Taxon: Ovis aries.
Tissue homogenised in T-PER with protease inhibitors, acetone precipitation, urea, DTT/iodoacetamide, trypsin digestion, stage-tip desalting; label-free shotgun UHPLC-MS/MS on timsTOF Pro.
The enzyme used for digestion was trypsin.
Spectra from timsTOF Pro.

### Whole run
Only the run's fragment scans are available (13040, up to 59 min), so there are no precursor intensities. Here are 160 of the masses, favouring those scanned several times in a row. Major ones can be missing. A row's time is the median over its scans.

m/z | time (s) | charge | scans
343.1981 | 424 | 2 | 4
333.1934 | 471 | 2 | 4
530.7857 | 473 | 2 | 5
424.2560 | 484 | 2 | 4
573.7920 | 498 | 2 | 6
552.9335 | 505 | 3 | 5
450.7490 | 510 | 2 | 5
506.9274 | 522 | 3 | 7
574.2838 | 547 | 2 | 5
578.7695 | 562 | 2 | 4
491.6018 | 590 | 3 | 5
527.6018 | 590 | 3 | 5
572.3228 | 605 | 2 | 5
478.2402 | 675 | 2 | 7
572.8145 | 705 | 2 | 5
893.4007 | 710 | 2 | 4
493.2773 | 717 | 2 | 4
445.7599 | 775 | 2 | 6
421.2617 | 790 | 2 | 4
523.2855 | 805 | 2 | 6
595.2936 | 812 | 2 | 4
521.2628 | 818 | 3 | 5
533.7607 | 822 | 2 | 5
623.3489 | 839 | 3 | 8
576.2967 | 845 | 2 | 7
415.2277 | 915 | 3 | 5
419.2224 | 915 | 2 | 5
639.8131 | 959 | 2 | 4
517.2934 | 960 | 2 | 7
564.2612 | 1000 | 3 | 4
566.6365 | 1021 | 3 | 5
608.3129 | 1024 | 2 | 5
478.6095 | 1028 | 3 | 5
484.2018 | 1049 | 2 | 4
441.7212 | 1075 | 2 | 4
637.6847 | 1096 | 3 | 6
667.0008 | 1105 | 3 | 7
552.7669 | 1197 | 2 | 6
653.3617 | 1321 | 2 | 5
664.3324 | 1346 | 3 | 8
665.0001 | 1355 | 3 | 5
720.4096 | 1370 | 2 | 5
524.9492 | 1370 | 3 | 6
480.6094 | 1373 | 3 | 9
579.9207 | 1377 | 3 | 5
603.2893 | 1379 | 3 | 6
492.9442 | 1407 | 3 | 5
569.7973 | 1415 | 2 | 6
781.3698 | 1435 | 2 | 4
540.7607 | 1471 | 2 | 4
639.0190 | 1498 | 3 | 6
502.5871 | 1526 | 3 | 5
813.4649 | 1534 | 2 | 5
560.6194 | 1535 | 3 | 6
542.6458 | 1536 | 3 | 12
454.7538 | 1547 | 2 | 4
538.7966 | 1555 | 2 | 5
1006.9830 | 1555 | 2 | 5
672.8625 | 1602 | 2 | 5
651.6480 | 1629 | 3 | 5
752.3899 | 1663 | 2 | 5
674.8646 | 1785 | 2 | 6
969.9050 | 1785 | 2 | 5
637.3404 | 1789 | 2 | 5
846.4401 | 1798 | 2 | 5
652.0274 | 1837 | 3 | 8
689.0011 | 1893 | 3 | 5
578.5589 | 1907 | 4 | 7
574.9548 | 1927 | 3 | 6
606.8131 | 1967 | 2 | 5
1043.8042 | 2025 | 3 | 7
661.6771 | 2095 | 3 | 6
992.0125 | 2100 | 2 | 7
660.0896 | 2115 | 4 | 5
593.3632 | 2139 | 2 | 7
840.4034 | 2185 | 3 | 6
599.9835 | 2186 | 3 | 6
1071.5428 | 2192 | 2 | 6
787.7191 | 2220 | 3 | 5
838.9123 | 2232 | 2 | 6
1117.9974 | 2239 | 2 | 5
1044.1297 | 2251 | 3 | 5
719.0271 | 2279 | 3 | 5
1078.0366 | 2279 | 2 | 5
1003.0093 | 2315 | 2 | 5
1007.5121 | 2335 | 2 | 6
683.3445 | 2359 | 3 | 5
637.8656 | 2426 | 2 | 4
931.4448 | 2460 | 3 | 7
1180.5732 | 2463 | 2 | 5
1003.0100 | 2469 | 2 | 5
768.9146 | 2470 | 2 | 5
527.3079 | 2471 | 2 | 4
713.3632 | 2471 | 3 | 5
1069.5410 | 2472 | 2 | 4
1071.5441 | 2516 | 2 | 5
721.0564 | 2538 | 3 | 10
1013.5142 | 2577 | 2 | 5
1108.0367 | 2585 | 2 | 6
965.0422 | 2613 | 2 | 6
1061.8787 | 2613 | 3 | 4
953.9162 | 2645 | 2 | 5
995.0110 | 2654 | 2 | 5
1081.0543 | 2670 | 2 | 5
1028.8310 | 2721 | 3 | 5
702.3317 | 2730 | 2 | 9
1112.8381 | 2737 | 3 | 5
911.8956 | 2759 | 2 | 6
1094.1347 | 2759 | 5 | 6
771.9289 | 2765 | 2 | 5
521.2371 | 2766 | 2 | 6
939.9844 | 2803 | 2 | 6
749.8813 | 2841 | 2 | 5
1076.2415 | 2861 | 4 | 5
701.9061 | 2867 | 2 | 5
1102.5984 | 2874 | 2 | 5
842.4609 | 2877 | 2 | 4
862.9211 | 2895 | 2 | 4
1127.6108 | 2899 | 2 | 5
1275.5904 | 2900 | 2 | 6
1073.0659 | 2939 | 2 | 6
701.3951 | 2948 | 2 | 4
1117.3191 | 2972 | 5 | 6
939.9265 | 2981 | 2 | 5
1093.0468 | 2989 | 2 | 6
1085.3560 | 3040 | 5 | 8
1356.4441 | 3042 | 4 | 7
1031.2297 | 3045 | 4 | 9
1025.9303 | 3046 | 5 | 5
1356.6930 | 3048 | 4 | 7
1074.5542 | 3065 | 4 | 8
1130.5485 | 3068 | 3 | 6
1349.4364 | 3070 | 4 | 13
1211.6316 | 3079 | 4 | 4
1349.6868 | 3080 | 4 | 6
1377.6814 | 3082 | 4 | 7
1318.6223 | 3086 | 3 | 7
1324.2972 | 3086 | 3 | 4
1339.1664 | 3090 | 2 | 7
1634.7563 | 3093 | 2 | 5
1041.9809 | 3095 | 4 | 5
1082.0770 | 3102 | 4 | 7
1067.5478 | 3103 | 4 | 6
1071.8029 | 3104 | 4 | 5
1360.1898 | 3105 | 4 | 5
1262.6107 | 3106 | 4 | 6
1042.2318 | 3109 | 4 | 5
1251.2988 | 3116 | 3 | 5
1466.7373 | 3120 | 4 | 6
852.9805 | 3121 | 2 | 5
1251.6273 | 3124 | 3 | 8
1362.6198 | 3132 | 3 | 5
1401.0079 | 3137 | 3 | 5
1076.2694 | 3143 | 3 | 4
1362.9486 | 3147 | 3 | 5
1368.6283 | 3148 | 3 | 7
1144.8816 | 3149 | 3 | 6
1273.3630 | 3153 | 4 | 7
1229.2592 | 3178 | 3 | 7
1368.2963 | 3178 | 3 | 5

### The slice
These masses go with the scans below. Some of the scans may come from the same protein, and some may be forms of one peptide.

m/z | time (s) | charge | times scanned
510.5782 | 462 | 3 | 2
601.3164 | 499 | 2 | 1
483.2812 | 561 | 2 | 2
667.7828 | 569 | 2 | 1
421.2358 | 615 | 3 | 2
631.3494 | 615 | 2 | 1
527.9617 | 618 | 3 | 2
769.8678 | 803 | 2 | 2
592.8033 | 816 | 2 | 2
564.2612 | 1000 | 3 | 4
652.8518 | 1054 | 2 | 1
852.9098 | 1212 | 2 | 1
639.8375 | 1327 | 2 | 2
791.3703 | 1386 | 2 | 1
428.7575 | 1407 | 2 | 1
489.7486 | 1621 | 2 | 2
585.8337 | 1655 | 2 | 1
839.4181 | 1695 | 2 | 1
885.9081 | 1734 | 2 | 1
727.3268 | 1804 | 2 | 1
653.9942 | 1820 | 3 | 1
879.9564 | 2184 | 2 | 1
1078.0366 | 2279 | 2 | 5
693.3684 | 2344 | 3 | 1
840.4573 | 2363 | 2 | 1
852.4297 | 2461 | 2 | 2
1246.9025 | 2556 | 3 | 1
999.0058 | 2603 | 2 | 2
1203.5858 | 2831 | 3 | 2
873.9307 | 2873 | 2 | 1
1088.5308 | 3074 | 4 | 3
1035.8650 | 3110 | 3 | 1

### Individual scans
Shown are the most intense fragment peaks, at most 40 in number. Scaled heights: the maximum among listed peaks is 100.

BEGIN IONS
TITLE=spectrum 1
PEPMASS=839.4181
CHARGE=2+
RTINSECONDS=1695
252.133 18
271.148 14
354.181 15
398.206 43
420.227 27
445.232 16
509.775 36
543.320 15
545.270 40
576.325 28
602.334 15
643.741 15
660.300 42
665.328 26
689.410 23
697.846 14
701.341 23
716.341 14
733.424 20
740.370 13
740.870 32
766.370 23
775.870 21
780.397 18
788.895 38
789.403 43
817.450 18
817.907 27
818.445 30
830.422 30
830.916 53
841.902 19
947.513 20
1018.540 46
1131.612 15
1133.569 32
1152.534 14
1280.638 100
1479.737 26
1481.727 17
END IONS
First choice: TPAQFDAEELRAAMK - very strong, 99%
Source protein: Annexin A1 (ANXA1, A0AC11BLS4)
Peak labels:
252.133 b3-H2O
398.206 b4
420.227 y4
509.775 y9++
545.270 b5
576.325 y5
660.300 b6
665.328 b12++
689.410 y6
740.370 y13++
766.370 b14++
788.895 y14++
789.403 y14++ 13C
818.445 y7
830.422 precursor-H2O++
830.916 precursor-NH3++
947.513 y8
1018.540 y9
1133.569 y10
1280.638 y11
1479.737 y13

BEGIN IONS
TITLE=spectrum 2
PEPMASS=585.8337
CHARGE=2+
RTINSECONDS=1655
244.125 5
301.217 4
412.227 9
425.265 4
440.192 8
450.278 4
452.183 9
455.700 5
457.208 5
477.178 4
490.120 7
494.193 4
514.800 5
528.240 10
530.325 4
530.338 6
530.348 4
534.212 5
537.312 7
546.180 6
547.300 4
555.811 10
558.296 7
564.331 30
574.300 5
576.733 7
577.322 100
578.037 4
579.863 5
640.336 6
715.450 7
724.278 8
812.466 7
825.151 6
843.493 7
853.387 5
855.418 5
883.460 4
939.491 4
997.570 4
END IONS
First choice: [Carbamyl]-RQEALELIR - very weak, 30%
Source protein: Complement C3 (JEQ12_016412, A0A836AC75), if the peptide is right
Peak labels:
440.192 b3-NH3
457.208 b3
530.325 y4
577.322 precursor-NH3++
843.493 y7
883.460 b7

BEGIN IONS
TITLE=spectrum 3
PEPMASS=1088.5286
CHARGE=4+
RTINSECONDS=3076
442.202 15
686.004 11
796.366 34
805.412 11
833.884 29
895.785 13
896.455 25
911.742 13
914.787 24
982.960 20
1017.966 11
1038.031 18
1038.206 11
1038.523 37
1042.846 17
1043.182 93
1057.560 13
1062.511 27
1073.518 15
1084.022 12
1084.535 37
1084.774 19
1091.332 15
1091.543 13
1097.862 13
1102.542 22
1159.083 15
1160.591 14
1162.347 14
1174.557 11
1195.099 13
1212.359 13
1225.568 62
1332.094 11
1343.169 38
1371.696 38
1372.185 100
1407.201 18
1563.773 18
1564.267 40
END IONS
First choice: KSDLFQDDLYPDTAGPEAALEAEEWFEGRDADPLLVSLK - weak, 60%
Source protein: Coronin 1C (CORO1C, A0AC11B4K7), if the peptide is right
Peak labels:
796.366 b14-H2O++
833.884 b15++
895.785 y24+++
914.787 y25+++
1017.966 b19++
1038.031 y18++
1042.846 y29+++
1062.511 b9
1084.022 precursor-H2O++++
1102.542 y19++
1159.083 y20++
1174.557 b22++
1225.568 b10
1343.169 y24++
1371.696 y25++
1407.201 y26++
1563.773 y29++
1564.267 y29++ 13C

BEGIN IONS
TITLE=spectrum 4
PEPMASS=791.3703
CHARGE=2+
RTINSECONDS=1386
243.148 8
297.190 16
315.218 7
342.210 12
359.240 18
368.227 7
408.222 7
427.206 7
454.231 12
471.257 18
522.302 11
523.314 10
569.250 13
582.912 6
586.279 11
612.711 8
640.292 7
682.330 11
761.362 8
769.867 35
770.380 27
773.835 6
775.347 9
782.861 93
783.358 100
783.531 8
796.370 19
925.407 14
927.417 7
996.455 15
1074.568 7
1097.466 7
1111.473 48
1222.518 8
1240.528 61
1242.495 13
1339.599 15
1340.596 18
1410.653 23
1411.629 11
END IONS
First choice: [Carbamyl]-KAVEDAENC[Carbamidomethyl]YLAR - moderate, 70% / K[Carbamyl]AVEDAENC[Carbamidomethyl]YLAR - very weak, 20%
Source protein: Signal recognition particle receptor subunit beta (JEQ12_001804, A0A836AQP3)
Peak labels (first sequence):
243.148 b2
342.210 b3
359.240 y3
454.231 b4-NH3
471.257 b4
522.302 y4
569.250 b5-NH3
586.279 b5
640.292 b6-NH3
682.330 y5
782.861 precursor-NH3++
783.358 precursor-NH3++ 13C
796.370 y6
925.407 y7
996.455 y8
1111.473 y9
1222.518 y10-H2O
1240.528 y10
1339.599 y11
1340.596 y11 13C
1410.653 y12

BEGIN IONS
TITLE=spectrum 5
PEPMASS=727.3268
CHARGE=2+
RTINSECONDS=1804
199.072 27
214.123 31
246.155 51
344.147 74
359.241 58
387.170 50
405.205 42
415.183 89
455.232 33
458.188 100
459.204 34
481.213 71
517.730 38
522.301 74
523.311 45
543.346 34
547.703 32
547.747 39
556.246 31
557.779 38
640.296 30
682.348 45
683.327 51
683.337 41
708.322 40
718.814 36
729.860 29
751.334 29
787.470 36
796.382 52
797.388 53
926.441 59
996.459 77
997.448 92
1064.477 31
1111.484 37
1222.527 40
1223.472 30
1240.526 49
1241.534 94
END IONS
First choice: [Carbamyl]-AVEDAENC[Carbamidomethyl]YLAR - strong, 85%
Source protein: Signal recognition particle receptor subunit beta (JEQ12_001804, A0A836AQP3)
Peak labels:
214.123 b2
246.155 y2
344.147 int. VED
359.241 y3
415.183 int. VEDA
458.188 b4
522.301 y4
556.246 y9++
718.814 precursor-NH3++
796.382 y6
797.388 y6 13C
996.459 y8
1111.484 y9
1222.527 y10-H2O
1240.526 y10

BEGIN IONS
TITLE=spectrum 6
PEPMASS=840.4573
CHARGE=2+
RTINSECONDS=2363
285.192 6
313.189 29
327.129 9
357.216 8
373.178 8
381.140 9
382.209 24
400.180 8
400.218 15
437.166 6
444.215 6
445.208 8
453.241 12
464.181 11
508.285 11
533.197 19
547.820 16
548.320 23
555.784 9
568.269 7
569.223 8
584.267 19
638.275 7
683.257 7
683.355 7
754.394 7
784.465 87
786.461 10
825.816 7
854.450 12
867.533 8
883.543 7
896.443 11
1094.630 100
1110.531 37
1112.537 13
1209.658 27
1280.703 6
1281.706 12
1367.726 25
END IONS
First choice: [Carbamyl]-VAVSADPNVPNVVVTR - very weak, 35%
Source protein: Rho GDP-dissociation inhibitor 1 (JEQ12_002551, A0A836A6A5), if the peptide is right
Peak labels:
285.192 a3
313.189 b3
327.129 int. DPN
382.209 b4-H2O
400.218 b4
453.241 b5-H2O
547.820 y10++
568.269 b6-H2O
784.465 y7
883.543 y8
896.443 b9
1094.630 y10
1209.658 y11
1280.703 y12
1367.726 y13

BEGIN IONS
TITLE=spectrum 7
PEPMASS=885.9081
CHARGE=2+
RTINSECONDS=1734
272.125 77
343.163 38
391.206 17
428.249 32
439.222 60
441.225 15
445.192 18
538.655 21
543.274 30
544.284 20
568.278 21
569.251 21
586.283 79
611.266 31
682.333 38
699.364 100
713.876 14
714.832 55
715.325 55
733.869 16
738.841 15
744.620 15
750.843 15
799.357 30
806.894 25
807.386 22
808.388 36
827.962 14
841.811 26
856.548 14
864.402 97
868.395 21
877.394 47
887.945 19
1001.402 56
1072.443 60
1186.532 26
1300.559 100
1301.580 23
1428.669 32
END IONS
First choice: [Carbamyl]-DLAKDIASDTSGDYEK - strong, 90%
Source protein: Annexin A1 (ANXA1, A0AC11BLS4)
Peak labels:
272.125 b2
343.163 b3
428.249 int. LAKD
439.222 y3
568.278 b5-H2O
569.251 b5-NH3
586.283 b5
611.266 y5
682.333 b6-NH3
699.364 b6
714.832 y13++
799.357 y7
806.894 y15++
877.394 precursor-NH3++
1001.402 y9
1072.443 y10
1300.559 y12
1428.669 y13

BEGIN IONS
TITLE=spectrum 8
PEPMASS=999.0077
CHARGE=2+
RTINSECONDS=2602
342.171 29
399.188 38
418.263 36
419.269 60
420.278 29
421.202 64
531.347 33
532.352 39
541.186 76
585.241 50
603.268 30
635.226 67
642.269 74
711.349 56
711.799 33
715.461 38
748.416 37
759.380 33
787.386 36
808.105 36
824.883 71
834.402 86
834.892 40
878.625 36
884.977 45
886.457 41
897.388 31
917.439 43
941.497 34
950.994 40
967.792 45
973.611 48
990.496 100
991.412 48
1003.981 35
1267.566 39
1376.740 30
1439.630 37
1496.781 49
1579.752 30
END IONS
First choice: DIASDTSGDYEKALLSLAK - strong, 90%
Source protein: Annexin A1 (ANXA1, A0AC11BLS4)
Peak labels:
418.263 y4
531.347 y5
585.241 b6-H2O
603.268 b6
715.461 y7
748.416 y14++
824.883 b16-H2O++
917.439 b18-NH3++
941.497 y18++
990.496 precursor-NH3++
1376.740 y13-H2O
1579.752 b15

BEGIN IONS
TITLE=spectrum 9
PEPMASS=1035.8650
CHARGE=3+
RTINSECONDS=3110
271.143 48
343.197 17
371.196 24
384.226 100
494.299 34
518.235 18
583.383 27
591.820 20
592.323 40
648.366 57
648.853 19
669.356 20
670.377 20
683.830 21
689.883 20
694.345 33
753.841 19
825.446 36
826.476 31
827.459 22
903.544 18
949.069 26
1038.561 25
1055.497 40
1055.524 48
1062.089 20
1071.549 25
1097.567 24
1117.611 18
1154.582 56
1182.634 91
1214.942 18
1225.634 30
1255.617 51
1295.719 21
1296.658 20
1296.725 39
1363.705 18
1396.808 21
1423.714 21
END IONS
First choice: unidentified

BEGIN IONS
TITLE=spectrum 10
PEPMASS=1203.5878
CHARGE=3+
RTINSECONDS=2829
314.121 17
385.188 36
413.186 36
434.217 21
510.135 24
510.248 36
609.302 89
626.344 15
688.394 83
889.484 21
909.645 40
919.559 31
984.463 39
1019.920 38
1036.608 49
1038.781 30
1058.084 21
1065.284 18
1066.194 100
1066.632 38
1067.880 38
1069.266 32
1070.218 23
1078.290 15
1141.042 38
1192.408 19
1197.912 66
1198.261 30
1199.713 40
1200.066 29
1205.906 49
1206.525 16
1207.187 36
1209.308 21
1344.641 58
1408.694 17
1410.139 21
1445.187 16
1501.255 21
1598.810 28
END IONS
First choice: C[Pyro-carbamidomethyl]GLVPVLAENYETEGTDC[Carbamidomethyl]KDTPEKGYLAVAVVK - weak, 40%
Source protein: Signal recognition particle receptor subunit beta (JEQ12_001804, A0A836AQP3), if the peptide is right
Peak labels:
314.121 b3
413.186 b4
510.248 b5
609.302 b6
889.484 y16++
919.559 y9
1197.912 precursor-NH3+++
1408.694 y25++
1598.810 y29++

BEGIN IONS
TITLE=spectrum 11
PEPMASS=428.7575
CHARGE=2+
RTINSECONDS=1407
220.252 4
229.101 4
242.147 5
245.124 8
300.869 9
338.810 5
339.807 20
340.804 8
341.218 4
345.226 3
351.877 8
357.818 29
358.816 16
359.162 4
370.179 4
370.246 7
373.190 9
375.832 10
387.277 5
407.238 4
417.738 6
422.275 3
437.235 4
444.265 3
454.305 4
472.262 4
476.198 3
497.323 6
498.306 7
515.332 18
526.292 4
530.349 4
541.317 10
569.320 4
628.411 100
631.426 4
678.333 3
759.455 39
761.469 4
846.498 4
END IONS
First choice: PMLQVIR - very strong, 99%
Source protein: Cytochrome b5 reductase 3 (CYB5R3, A0AC11APN0)
Peak labels:
229.101 b2
341.218 int. LQV
370.246 y3-NH3
373.190 int. MLQ
387.277 y3
454.305 int. LQVI
472.262 int. MLQV
497.323 y4-H2O
498.306 y4-NH3
515.332 y4
541.317 a5
569.320 b5
628.411 y5
759.455 y6

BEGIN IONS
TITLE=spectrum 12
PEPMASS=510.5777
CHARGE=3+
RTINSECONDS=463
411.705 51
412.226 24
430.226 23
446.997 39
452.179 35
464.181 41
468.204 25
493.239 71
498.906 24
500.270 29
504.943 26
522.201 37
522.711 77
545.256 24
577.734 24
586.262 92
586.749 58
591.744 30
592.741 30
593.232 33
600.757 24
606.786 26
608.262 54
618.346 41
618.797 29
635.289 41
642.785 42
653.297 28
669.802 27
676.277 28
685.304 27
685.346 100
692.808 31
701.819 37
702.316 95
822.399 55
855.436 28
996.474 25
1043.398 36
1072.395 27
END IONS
First choice: KSVDDYHGC[Carbamidomethyl]HLAK - strong, 90%
Source protein: Signal recognition particle receptor subunit beta (JEQ12_001804, A0A836AQP3)
Peak labels:
411.705 y7++
412.226 b4-H2O
430.226 b4
468.204 int. GC[Carbamidomethyl]HL
493.239 y8++
522.711 b9-H2O++
545.256 b5
591.744 b10-NH3++
608.262 y10++
685.346 y6
692.808 y12-NH3++
822.399 y7

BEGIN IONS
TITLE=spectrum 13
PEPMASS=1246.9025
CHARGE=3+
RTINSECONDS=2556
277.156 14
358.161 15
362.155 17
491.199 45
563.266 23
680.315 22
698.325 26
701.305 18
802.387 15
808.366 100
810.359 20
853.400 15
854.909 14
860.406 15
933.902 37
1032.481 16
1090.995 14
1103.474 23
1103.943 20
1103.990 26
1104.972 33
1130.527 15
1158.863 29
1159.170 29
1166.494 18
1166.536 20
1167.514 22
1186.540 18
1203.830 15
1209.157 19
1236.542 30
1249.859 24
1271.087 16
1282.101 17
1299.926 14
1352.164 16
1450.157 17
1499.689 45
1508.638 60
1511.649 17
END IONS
First choice: no reliable match

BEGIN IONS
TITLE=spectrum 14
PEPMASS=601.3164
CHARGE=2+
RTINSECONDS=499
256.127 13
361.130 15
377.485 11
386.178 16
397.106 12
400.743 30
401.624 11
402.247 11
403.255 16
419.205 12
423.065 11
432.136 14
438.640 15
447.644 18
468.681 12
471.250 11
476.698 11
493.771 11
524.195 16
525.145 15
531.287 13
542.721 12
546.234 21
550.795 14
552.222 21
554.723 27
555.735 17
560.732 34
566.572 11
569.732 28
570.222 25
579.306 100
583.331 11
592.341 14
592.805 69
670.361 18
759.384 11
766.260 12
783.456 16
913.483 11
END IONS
First choice: TNGEIREINR - very strong, 99%
Source protein: Annexin A1 (ANXA1, A0AC11BLS4)
Peak labels:
400.743 y6++
402.247 y3
493.771 y8++
531.287 y4
550.795 y9++
592.805 precursor-NH3++
670.361 y5-NH3
783.456 y6-NH3
913.483 b8

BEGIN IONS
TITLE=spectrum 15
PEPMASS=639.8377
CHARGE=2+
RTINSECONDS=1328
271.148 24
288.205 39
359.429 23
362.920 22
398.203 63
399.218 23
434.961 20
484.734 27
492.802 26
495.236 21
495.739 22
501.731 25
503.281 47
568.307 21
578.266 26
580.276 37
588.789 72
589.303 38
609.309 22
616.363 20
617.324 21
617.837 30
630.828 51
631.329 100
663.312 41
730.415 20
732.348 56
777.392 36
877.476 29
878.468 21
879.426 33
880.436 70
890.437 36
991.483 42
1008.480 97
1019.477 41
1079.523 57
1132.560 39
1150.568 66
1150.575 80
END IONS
First choice: KGTDFNLNELK - very strong, 99%
Source protein: Signal recognition particle receptor subunit beta (JEQ12_001804, A0A836AQP3)
Peak labels:
501.731 b9-NH3++
503.281 y4
616.363 y5
630.828 precursor-H2O++
631.329 precursor-NH3++
663.312 b6
730.415 y6
877.476 y7
890.437 b8
991.483 a9
1019.477 b9
1132.560 b10
1150.575 y10

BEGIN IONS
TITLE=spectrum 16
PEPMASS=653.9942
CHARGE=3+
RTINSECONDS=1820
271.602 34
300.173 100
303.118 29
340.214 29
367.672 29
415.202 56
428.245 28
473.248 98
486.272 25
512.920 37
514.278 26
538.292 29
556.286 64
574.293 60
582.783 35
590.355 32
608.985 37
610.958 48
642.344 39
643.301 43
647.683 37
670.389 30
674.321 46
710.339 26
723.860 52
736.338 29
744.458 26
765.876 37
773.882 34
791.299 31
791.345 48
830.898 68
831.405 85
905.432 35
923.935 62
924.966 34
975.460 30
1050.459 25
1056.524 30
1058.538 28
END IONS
First choice: IWDVVEKADIGC[Carbamidomethyl]TPGSGR - very strong, 99%
Source protein: Complement C3 (JEQ12_016412, A0A836AC75)
Peak labels:
300.173 b2
367.672 y7++
415.202 b3
473.248 y5
556.286 y6-H2O
574.293 y6
674.321 y13++
723.860 y14++
791.345 y8
830.898 y16++
831.405 y16++ 13C
923.935 y17++
1056.524 b9

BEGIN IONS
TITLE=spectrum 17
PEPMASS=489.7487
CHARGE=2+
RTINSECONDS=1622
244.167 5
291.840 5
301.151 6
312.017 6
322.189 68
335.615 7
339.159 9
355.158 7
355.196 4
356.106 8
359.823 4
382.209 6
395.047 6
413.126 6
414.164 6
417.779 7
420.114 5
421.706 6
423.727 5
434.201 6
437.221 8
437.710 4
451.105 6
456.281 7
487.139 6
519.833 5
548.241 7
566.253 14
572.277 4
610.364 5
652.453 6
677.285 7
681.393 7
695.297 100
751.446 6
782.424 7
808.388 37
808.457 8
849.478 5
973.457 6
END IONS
First choice: GLLEEDFR - very strong, 99%
Source protein: Serine hydroxymethyltransferase, cytosolic (SHMT1, P35623)
Peak labels:
322.189 y2
437.221 y3
548.241 y4-H2O
566.253 y4
677.285 y5-H2O
695.297 y5
808.388 y6

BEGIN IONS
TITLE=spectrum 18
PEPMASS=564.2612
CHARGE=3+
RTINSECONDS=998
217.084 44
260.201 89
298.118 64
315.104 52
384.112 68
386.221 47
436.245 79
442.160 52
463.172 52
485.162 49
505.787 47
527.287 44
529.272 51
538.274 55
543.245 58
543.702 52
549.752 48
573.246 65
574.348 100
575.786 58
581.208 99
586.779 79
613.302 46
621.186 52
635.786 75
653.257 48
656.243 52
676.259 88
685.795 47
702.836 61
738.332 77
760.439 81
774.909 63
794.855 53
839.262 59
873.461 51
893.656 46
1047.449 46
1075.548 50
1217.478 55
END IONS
First choice: NTDGNNGEEWAKDLK - moderate, 75%
Source protein: Signal recognition particle receptor subunit beta (JEQ12_001804, A0A836AQP3), if the peptide is right
Peak labels:
260.201 y2
386.221 int. WAK
436.245 y7-H2O++
485.162 b5-NH3
529.272 y9-H2O++
538.274 y9++
574.348 y5
586.779 y10-NH3++
738.332 y13++
760.439 y6
1075.548 y9

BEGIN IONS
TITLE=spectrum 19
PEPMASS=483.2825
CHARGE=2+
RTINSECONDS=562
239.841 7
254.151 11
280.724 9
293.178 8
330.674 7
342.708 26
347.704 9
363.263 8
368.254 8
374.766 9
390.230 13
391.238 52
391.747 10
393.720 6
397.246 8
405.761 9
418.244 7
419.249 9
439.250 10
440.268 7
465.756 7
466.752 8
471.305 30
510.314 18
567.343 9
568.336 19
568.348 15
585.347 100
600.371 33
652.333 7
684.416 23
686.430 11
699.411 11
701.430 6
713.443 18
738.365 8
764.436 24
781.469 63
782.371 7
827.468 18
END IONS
First choice: [Acetyl]-AAPVNKAPR - very strong, 99%
Source protein: Serine hydroxymethyltransferase, cytosolic (SHMT1, P35623)
Peak labels:
254.151 a3
293.178 y5++
342.708 y6++
391.238 y7++
418.244 y8-NH3++
471.305 y4
585.347 y5
684.416 y6
764.436 y7-NH3
781.469 y7

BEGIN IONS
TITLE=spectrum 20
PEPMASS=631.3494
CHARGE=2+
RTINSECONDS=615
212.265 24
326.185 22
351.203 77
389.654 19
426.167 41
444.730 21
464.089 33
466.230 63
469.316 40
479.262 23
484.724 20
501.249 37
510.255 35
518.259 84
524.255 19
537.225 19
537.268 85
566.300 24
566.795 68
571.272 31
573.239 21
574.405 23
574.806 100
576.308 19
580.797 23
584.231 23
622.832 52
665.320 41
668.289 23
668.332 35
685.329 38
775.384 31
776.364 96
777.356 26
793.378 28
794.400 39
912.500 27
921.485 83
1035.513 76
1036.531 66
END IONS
First choice: ILNKQQADFGK - very strong, 99%
Source protein: Signal recognition particle receptor subunit beta (JEQ12_001804, A0A836AQP3)
Peak labels:
351.203 y3
466.230 y4
469.316 b4
518.259 y9++
537.268 y5
566.300 y10-NH3++
574.806 y10++
622.832 precursor-NH3++
665.320 y6
775.384 y7-H2O
776.364 y7-NH3
793.378 y7
921.485 y8
1035.513 y9

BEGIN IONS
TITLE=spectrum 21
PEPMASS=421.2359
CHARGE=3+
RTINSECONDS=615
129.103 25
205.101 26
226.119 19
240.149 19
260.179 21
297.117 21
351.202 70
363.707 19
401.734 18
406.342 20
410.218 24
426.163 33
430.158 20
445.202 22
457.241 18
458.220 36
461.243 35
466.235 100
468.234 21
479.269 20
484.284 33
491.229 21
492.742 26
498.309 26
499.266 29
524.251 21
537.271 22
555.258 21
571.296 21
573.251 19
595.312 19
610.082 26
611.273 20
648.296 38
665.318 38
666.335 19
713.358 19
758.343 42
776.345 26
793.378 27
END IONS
The same neutral mass as scan 20, in a different charge state and at about the same time. The peaks in common include that scan's y3, y4, y5, y6 and y7.
First choice: ILNKQQADFGK - very strong, 99%
Source protein: Signal recognition particle receptor subunit beta (JEQ12_001804, A0A836AQP3)
Peak labels:
129.103 y1-H2O
351.202 y3
461.243 y8++
466.235 y4
484.284 int. LNKQ
537.271 y5
648.296 y6-NH3
665.318 y6
776.345 y7-NH3
793.378 y7

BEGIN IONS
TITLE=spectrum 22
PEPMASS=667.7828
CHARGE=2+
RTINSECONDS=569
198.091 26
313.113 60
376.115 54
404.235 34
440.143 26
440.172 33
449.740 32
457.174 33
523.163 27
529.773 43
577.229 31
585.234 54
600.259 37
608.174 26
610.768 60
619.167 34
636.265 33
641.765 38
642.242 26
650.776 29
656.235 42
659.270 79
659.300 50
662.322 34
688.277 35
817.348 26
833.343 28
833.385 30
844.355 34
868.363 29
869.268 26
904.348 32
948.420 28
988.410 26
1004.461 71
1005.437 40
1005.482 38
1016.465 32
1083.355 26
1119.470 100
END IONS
First choice: NTDGNNGEEWAK - very strong, 99%
Source protein: Signal recognition particle receptor subunit beta (JEQ12_001804, A0A836AQP3)
Peak labels:
198.091 b2-H2O
313.113 b3-H2O
404.235 y3
610.768 y11++
656.235 b7-NH3
659.270 precursor-NH3++
662.322 y5
833.385 y7
1004.461 y9
1119.470 y10

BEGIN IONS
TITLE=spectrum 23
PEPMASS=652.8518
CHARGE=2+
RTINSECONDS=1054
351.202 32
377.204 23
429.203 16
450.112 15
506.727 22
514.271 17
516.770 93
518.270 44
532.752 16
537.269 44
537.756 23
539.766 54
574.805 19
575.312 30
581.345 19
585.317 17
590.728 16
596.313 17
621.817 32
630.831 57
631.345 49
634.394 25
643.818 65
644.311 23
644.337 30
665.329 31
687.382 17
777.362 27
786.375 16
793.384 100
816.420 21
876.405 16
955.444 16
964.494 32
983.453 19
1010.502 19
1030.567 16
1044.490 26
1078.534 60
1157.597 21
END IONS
Relative to scan 21, this peptide measures about 43.00 Da heavier. The peaks in common include scan 21's y3, y5, y6 and y7.
First choice: ILNK[Carbamyl]QQADFGK - strong, 90%
Source protein: Signal recognition particle receptor subunit beta (JEQ12_001804, A0A836AQP3)
Peak labels:
351.202 y3
537.269 y5
539.766 y9++
596.313 y10++
644.337 precursor-NH3++
665.329 y6
793.384 y7
964.494 y8
1078.534 y9

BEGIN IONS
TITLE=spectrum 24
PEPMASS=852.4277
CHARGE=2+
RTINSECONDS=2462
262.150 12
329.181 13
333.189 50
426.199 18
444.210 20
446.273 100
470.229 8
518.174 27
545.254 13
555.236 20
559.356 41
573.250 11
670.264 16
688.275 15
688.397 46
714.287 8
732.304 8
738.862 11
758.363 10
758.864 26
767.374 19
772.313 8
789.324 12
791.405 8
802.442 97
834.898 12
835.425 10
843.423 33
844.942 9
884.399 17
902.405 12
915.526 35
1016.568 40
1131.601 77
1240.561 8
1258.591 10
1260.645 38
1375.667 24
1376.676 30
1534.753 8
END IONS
First choice: GLGTDEDTLNEILASR - very strong, 99%
Source protein: Annexin A1 (ANXA1, A0AC11BLS4)
Peak labels:
262.150 y2
329.181 b4
333.189 y3
426.199 b5-H2O
444.210 b5
446.273 y4
545.254 a6
555.236 b6-H2O
559.356 y5
573.250 b6
670.264 b7-H2O
688.275 b7
688.397 y6
738.862 y13++
758.363 y14-H2O++
758.864 y14-NH3++
767.374 y14++
789.324 b8
802.442 y7
843.423 precursor-H2O++
884.399 b9-H2O
902.405 b9
915.526 y8
1016.568 y9
1131.601 y10
1240.561 b12-H2O
1258.591 b12
1260.645 y11
1375.667 y12
1376.676 y12 13C

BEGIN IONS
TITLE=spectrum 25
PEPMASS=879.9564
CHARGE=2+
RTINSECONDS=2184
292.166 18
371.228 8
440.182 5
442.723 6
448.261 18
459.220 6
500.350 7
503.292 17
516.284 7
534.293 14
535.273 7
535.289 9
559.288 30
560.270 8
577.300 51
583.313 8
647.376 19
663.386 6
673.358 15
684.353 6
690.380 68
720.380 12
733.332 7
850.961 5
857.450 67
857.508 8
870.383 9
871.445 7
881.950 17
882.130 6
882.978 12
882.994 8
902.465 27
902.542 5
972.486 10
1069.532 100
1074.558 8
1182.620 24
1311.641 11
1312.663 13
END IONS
First choice: [Carbamyl]-LYKELPDPQESIQR - strong, 85%
Source protein: Signal recognition particle receptor subunit beta (JEQ12_001804, A0A836AQP3)
Peak labels:
292.166 a2
371.228 int. KEL
442.723 b7-H2O++
448.261 b3
503.292 y4
534.293 int. YKEL
535.273 y9++
559.288 b4-H2O
560.270 b4-NH3
577.300 b4
673.358 b5-NH3
690.380 b5
720.380 y12++
857.450 y7
871.445 precursor-NH3++
902.465 b7
972.486 y8
1069.532 y9
1182.620 y10
1311.641 y11

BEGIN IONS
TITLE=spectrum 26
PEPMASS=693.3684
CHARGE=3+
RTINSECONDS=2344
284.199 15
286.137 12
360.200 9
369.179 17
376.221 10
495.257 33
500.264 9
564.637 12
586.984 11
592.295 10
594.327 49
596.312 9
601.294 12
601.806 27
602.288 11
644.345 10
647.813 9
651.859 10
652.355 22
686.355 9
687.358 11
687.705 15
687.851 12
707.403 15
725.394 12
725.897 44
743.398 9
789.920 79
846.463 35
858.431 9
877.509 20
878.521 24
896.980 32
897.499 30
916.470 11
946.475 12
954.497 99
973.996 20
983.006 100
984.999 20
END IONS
First choice: IGDTIEFRGPN[Deamidated]GLLVYQGK - strong, 95%
Source protein: Cytochrome b5 reductase 3 (CYB5R3, A0AC11APN0)
Peak labels:
284.199 int. GLL
286.137 b3
369.179 b4-H2O
376.221 int. LVY
495.257 y4
500.264 b5
592.295 b11-H2O++
594.327 y5
601.294 b11++
651.859 y12++
686.355 b13++
687.358 precursor-H2O+++
687.705 precursor-NH3+++
707.403 y6
725.394 y13++
789.920 y14++
846.463 y15++
877.509 y8
896.980 y16++
954.497 y17++
973.996 y18-H2O++
983.006 y18++

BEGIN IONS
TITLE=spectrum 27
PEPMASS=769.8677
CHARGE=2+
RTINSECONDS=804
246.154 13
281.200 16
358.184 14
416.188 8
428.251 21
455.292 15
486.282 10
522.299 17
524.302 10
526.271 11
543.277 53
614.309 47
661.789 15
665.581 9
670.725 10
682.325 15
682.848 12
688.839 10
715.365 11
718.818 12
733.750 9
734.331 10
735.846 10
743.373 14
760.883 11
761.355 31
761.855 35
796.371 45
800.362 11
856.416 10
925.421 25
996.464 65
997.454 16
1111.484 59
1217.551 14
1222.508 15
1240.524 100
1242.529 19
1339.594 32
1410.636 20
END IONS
Against scan 5, this peptide measures about 85.08 Da heavier. The peaks in common include that scan's y2, y4, y6, y8, y9 and y10. Moved by the same mass: that scan's b4 to 543.277 (b5 here).
First choice: KAVEDAENC[Carbamidomethyl]YLAR - very strong, 99%
Source protein: Signal recognition particle receptor subunit beta (JEQ12_001804, A0A836AQP3)
Peak labels:
246.154 y2
281.200 b3-H2O
428.251 b4
522.299 y4
543.277 b5
614.309 b6
661.789 y11-NH3++
682.325 y5
761.355 precursor-NH3++
761.855 precursor-NH3++ 13C
796.371 y6
925.421 y7
996.464 y8
1111.484 y9
1222.508 y10-H2O
1240.524 y10
1339.594 y11
1410.636 y12

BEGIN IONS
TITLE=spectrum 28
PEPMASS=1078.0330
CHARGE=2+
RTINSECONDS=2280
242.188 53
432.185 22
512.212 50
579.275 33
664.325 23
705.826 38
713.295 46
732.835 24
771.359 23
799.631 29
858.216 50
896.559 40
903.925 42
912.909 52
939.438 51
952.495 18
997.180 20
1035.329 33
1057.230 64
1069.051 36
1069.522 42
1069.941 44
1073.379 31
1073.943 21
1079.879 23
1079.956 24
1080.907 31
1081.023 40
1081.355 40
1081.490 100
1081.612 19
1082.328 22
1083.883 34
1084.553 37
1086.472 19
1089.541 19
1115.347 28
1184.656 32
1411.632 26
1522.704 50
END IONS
First choice: unknown

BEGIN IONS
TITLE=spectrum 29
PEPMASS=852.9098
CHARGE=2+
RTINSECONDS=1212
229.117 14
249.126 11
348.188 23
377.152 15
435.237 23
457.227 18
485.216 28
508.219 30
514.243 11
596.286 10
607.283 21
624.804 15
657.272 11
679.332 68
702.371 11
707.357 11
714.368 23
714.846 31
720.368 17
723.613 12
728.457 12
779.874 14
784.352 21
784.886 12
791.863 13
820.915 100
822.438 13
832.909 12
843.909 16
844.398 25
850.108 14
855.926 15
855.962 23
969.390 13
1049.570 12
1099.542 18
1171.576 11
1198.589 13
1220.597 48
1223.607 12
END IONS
First choice: FEAHGDINTIVC[Carbamidomethyl]NSK - very strong, 99%
Source protein: Galectin (JEQ12_015116, A0A836ABE0)
Peak labels:
229.117 int. DI
249.126 a2
348.188 y3
485.216 b4
508.219 y4
607.283 y5
657.272 b6
679.332 y12++
702.371 y6-H2O
714.846 y13++
720.368 y6
843.909 precursor-H2O++
844.398 precursor-NH3++
1220.597 y11

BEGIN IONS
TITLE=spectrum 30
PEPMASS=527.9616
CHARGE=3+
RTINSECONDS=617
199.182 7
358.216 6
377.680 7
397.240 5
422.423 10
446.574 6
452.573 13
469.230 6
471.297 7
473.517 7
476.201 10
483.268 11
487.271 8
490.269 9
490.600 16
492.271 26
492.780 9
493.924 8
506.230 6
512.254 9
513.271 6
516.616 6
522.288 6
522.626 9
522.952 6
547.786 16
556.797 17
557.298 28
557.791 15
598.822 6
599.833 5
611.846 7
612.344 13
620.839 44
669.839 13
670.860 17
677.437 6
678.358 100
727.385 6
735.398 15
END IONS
First choice: LIDKEVISHDTRR - strong, 90%
Source protein: Cytochrome b5 reductase 3 (CYB5R3, A0AC11APN0)
Peak labels:
199.182 a2
377.680 y6-NH3++
397.240 b7-H2O++
452.573 y11+++
483.268 y8-H2O++
490.269 y12+++
492.271 y8++
522.288 precursor-NH3+++
522.626 precursor-NH3+++ 13C
547.786 y9-H2O++
556.797 y9++
611.846 y10-H2O++
620.839 y10++
669.839 y11-NH3++
678.358 y11++

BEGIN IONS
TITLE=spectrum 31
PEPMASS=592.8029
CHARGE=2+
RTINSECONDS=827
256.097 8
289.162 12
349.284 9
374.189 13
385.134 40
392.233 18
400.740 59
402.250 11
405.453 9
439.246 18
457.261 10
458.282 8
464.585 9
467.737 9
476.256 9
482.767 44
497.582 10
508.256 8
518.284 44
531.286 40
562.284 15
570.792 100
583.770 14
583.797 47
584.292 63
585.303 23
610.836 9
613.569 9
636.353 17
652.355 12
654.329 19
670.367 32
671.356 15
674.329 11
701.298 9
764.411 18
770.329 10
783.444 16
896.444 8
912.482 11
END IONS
First choice: TN[Ammonia-loss]GEIREINR - weak, 45%
Source protein: Annexin A1 (ANXA1, A0AC11BLS4), if the peptide is right
Peak labels:
256.097 b3
289.162 y2
385.134 b4
392.233 y6-NH3++
400.740 y6++
402.250 y3
531.286 y4
583.797 precursor-H2O++
584.292 precursor-NH3++
654.329 b6
670.367 y5-NH3
783.444 y6-NH3
896.444 b8
912.482 y7-NH3

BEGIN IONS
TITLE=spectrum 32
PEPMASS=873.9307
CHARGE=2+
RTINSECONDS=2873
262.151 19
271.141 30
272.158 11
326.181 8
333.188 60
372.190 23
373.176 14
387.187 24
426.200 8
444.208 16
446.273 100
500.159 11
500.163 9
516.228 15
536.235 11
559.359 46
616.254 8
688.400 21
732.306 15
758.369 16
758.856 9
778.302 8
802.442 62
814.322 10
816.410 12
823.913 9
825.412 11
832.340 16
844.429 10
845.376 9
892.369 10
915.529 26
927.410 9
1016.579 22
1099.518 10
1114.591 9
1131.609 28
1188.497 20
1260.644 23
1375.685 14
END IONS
Compared with scan 24, the neutral mass is about 43.01 Da heavier. Shared peaks include that scan's y5, y6, y7, y8, y9, y10, y11 and y12. Shifted by that mass: scan 24's b4 to 372.190, b6 to 616.254, b8 to 832.340.
First choice: [Carbamyl]-GLGTDEDTLNEILASR - strong, 90%
Source protein: Annexin A1 (ANXA1, A0AC11BLS4)
Peak labels:
262.151 y2
271.141 b3
333.188 y3
372.190 b4
387.187 int. LGTD
444.208 int. DTLN
446.273 y4
559.359 y5
616.254 b6
688.400 y6
758.369 y14-H2O++
758.856 y14-NH3++
802.442 y7
814.322 b8-H2O
823.913 y15++
832.340 b8
915.529 y8
927.410 b9-H2O
1016.579 y9
1114.591 y10-NH3
1131.609 y10
1188.497 b11
1260.644 y11
1375.685 y12

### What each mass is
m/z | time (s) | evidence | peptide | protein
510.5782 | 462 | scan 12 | KSVDDYHGC[Carbamidomethyl]HLAK | Signal recognition particle receptor subunit beta (A0A836AQP3)
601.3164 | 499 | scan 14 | TNGEIREINR | ANXA1
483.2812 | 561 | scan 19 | [Acetyl]-AAPVNKAPR | SHMT1
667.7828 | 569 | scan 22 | NTDGNNGEEWAK | Signal recognition particle receptor subunit beta (A0A836AQP3)
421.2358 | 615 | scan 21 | ILNKQQADFGK | Signal recognition particle receptor subunit beta (A0A836AQP3)
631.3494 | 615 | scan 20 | ILNKQQADFGK | Signal recognition particle receptor subunit beta (A0A836AQP3)
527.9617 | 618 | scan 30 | LIDKEVISHDTRR | CYB5R3
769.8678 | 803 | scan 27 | KAVEDAENC[Carbamidomethyl]YLAR | Signal recognition particle receptor subunit beta (A0A836AQP3)
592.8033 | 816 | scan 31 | TN[Ammonia-loss]GEIREINR (only a guess) | ANXA1, if the peptide is right
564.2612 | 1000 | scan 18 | NTDGNNGEEWAKDLK (uncertain) | Signal recognition particle receptor subunit beta (A0A836AQP3), if the peptide is right
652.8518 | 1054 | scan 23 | ILNK[Carbamyl]QQADFGK | Signal recognition particle receptor subunit beta (A0A836AQP3)
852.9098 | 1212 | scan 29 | FEAHGDINTIVC[Carbamidomethyl]NSK | Galectin (A0A836ABE0)
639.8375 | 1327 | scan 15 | KGTDFNLNELK | Signal recognition particle receptor subunit beta (A0A836AQP3)
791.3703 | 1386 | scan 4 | [Carbamyl]-KAVEDAENC[Carbamidomethyl]YLAR (site uncertain) | Signal recognition particle receptor subunit beta (A0A836AQP3)
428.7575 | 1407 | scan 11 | PMLQVIR | CYB5R3
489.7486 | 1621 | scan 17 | GLLEEDFR | SHMT1
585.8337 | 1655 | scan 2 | [Carbamyl]-RQEALELIR (only a guess) | Complement C3 (A0A836AC75), if the peptide is right
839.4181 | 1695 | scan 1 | TPAQFDAEELRAAMK | ANXA1
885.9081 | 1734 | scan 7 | [Carbamyl]-DLAKDIASDTSGDYEK | ANXA1
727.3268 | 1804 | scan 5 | [Carbamyl]-AVEDAENC[Carbamidomethyl]YLAR | Signal recognition particle receptor subunit beta (A0A836AQP3)
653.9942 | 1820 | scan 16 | IWDVVEKADIGC[Carbamidomethyl]TPGSGR | Complement C3 (A0A836AC75)
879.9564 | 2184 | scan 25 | [Carbamyl]-LYKELPDPQESIQR | Signal recognition particle receptor subunit beta (A0A836AQP3)
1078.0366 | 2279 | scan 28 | unknown | -
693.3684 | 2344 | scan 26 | IGDTIEFRGPN[Deamidated]GLLVYQGK | CYB5R3
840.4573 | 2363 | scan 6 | [Carbamyl]-VAVSADPNVPNVVVTR (only a guess) | Rho GDP-dissociation inhibitor 1 (A0A836A6A5), if the peptide is right
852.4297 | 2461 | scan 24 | GLGTDEDTLNEILASR | ANXA1
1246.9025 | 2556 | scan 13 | unknown | -
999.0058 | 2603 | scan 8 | DIASDTSGDYEKALLSLAK | ANXA1
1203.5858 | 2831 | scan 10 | C[Pyro-carbamidomethyl]GLVPVLAENYETEGTDC[Carbamidomethyl]KDTPEKGYLAVAVVK (only a guess) | Signal recognition particle receptor subunit beta (A0A836AQP3), if the peptide is right
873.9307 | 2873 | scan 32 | [Carbamyl]-GLGTDEDTLNEILASR | ANXA1
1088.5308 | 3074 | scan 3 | KSDLFQDDLYPDTAGPEAALEAEEWFEGRDADPLLVSLK (uncertain) | CORO1C, if the peptide is right
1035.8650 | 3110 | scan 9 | unknown | -

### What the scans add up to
- Scans 1, 7, 8, 14, 24 and 32: 5 peptides of Annexin A1 (ANXA1, A0AC11BLS4). These scans cover residues 114-154 and 163-185 of its 346 residues. Scan 31 may belong here too.
- Scans 4, 5, 12, 15, 20, 21, 22, 23, 25 and 27: 7 peptides of Signal recognition particle receptor subunit beta (JEQ12_001804, A0A836AQP3). These scans cover residues 799-809, 831-844, 934-946, 1245-1256, 1273-1285 and 1304-1314 of its 1662 residues. Scans 10 and 18 may belong here too.
- Scans 11, 26 and 30: 3 peptides of Cytochrome b5 reductase 3 (CYB5R3, A0AC11APN0). These scans cover residues 75-87, 164-182 and 214-220 of its 329 residues.
- Scans 17 and 19: 2 peptides of Serine hydroxymethyltransferase, cytosolic (SHMT1, P35623). These scans cover residues 2-10 and 412-419 of its 484 residues.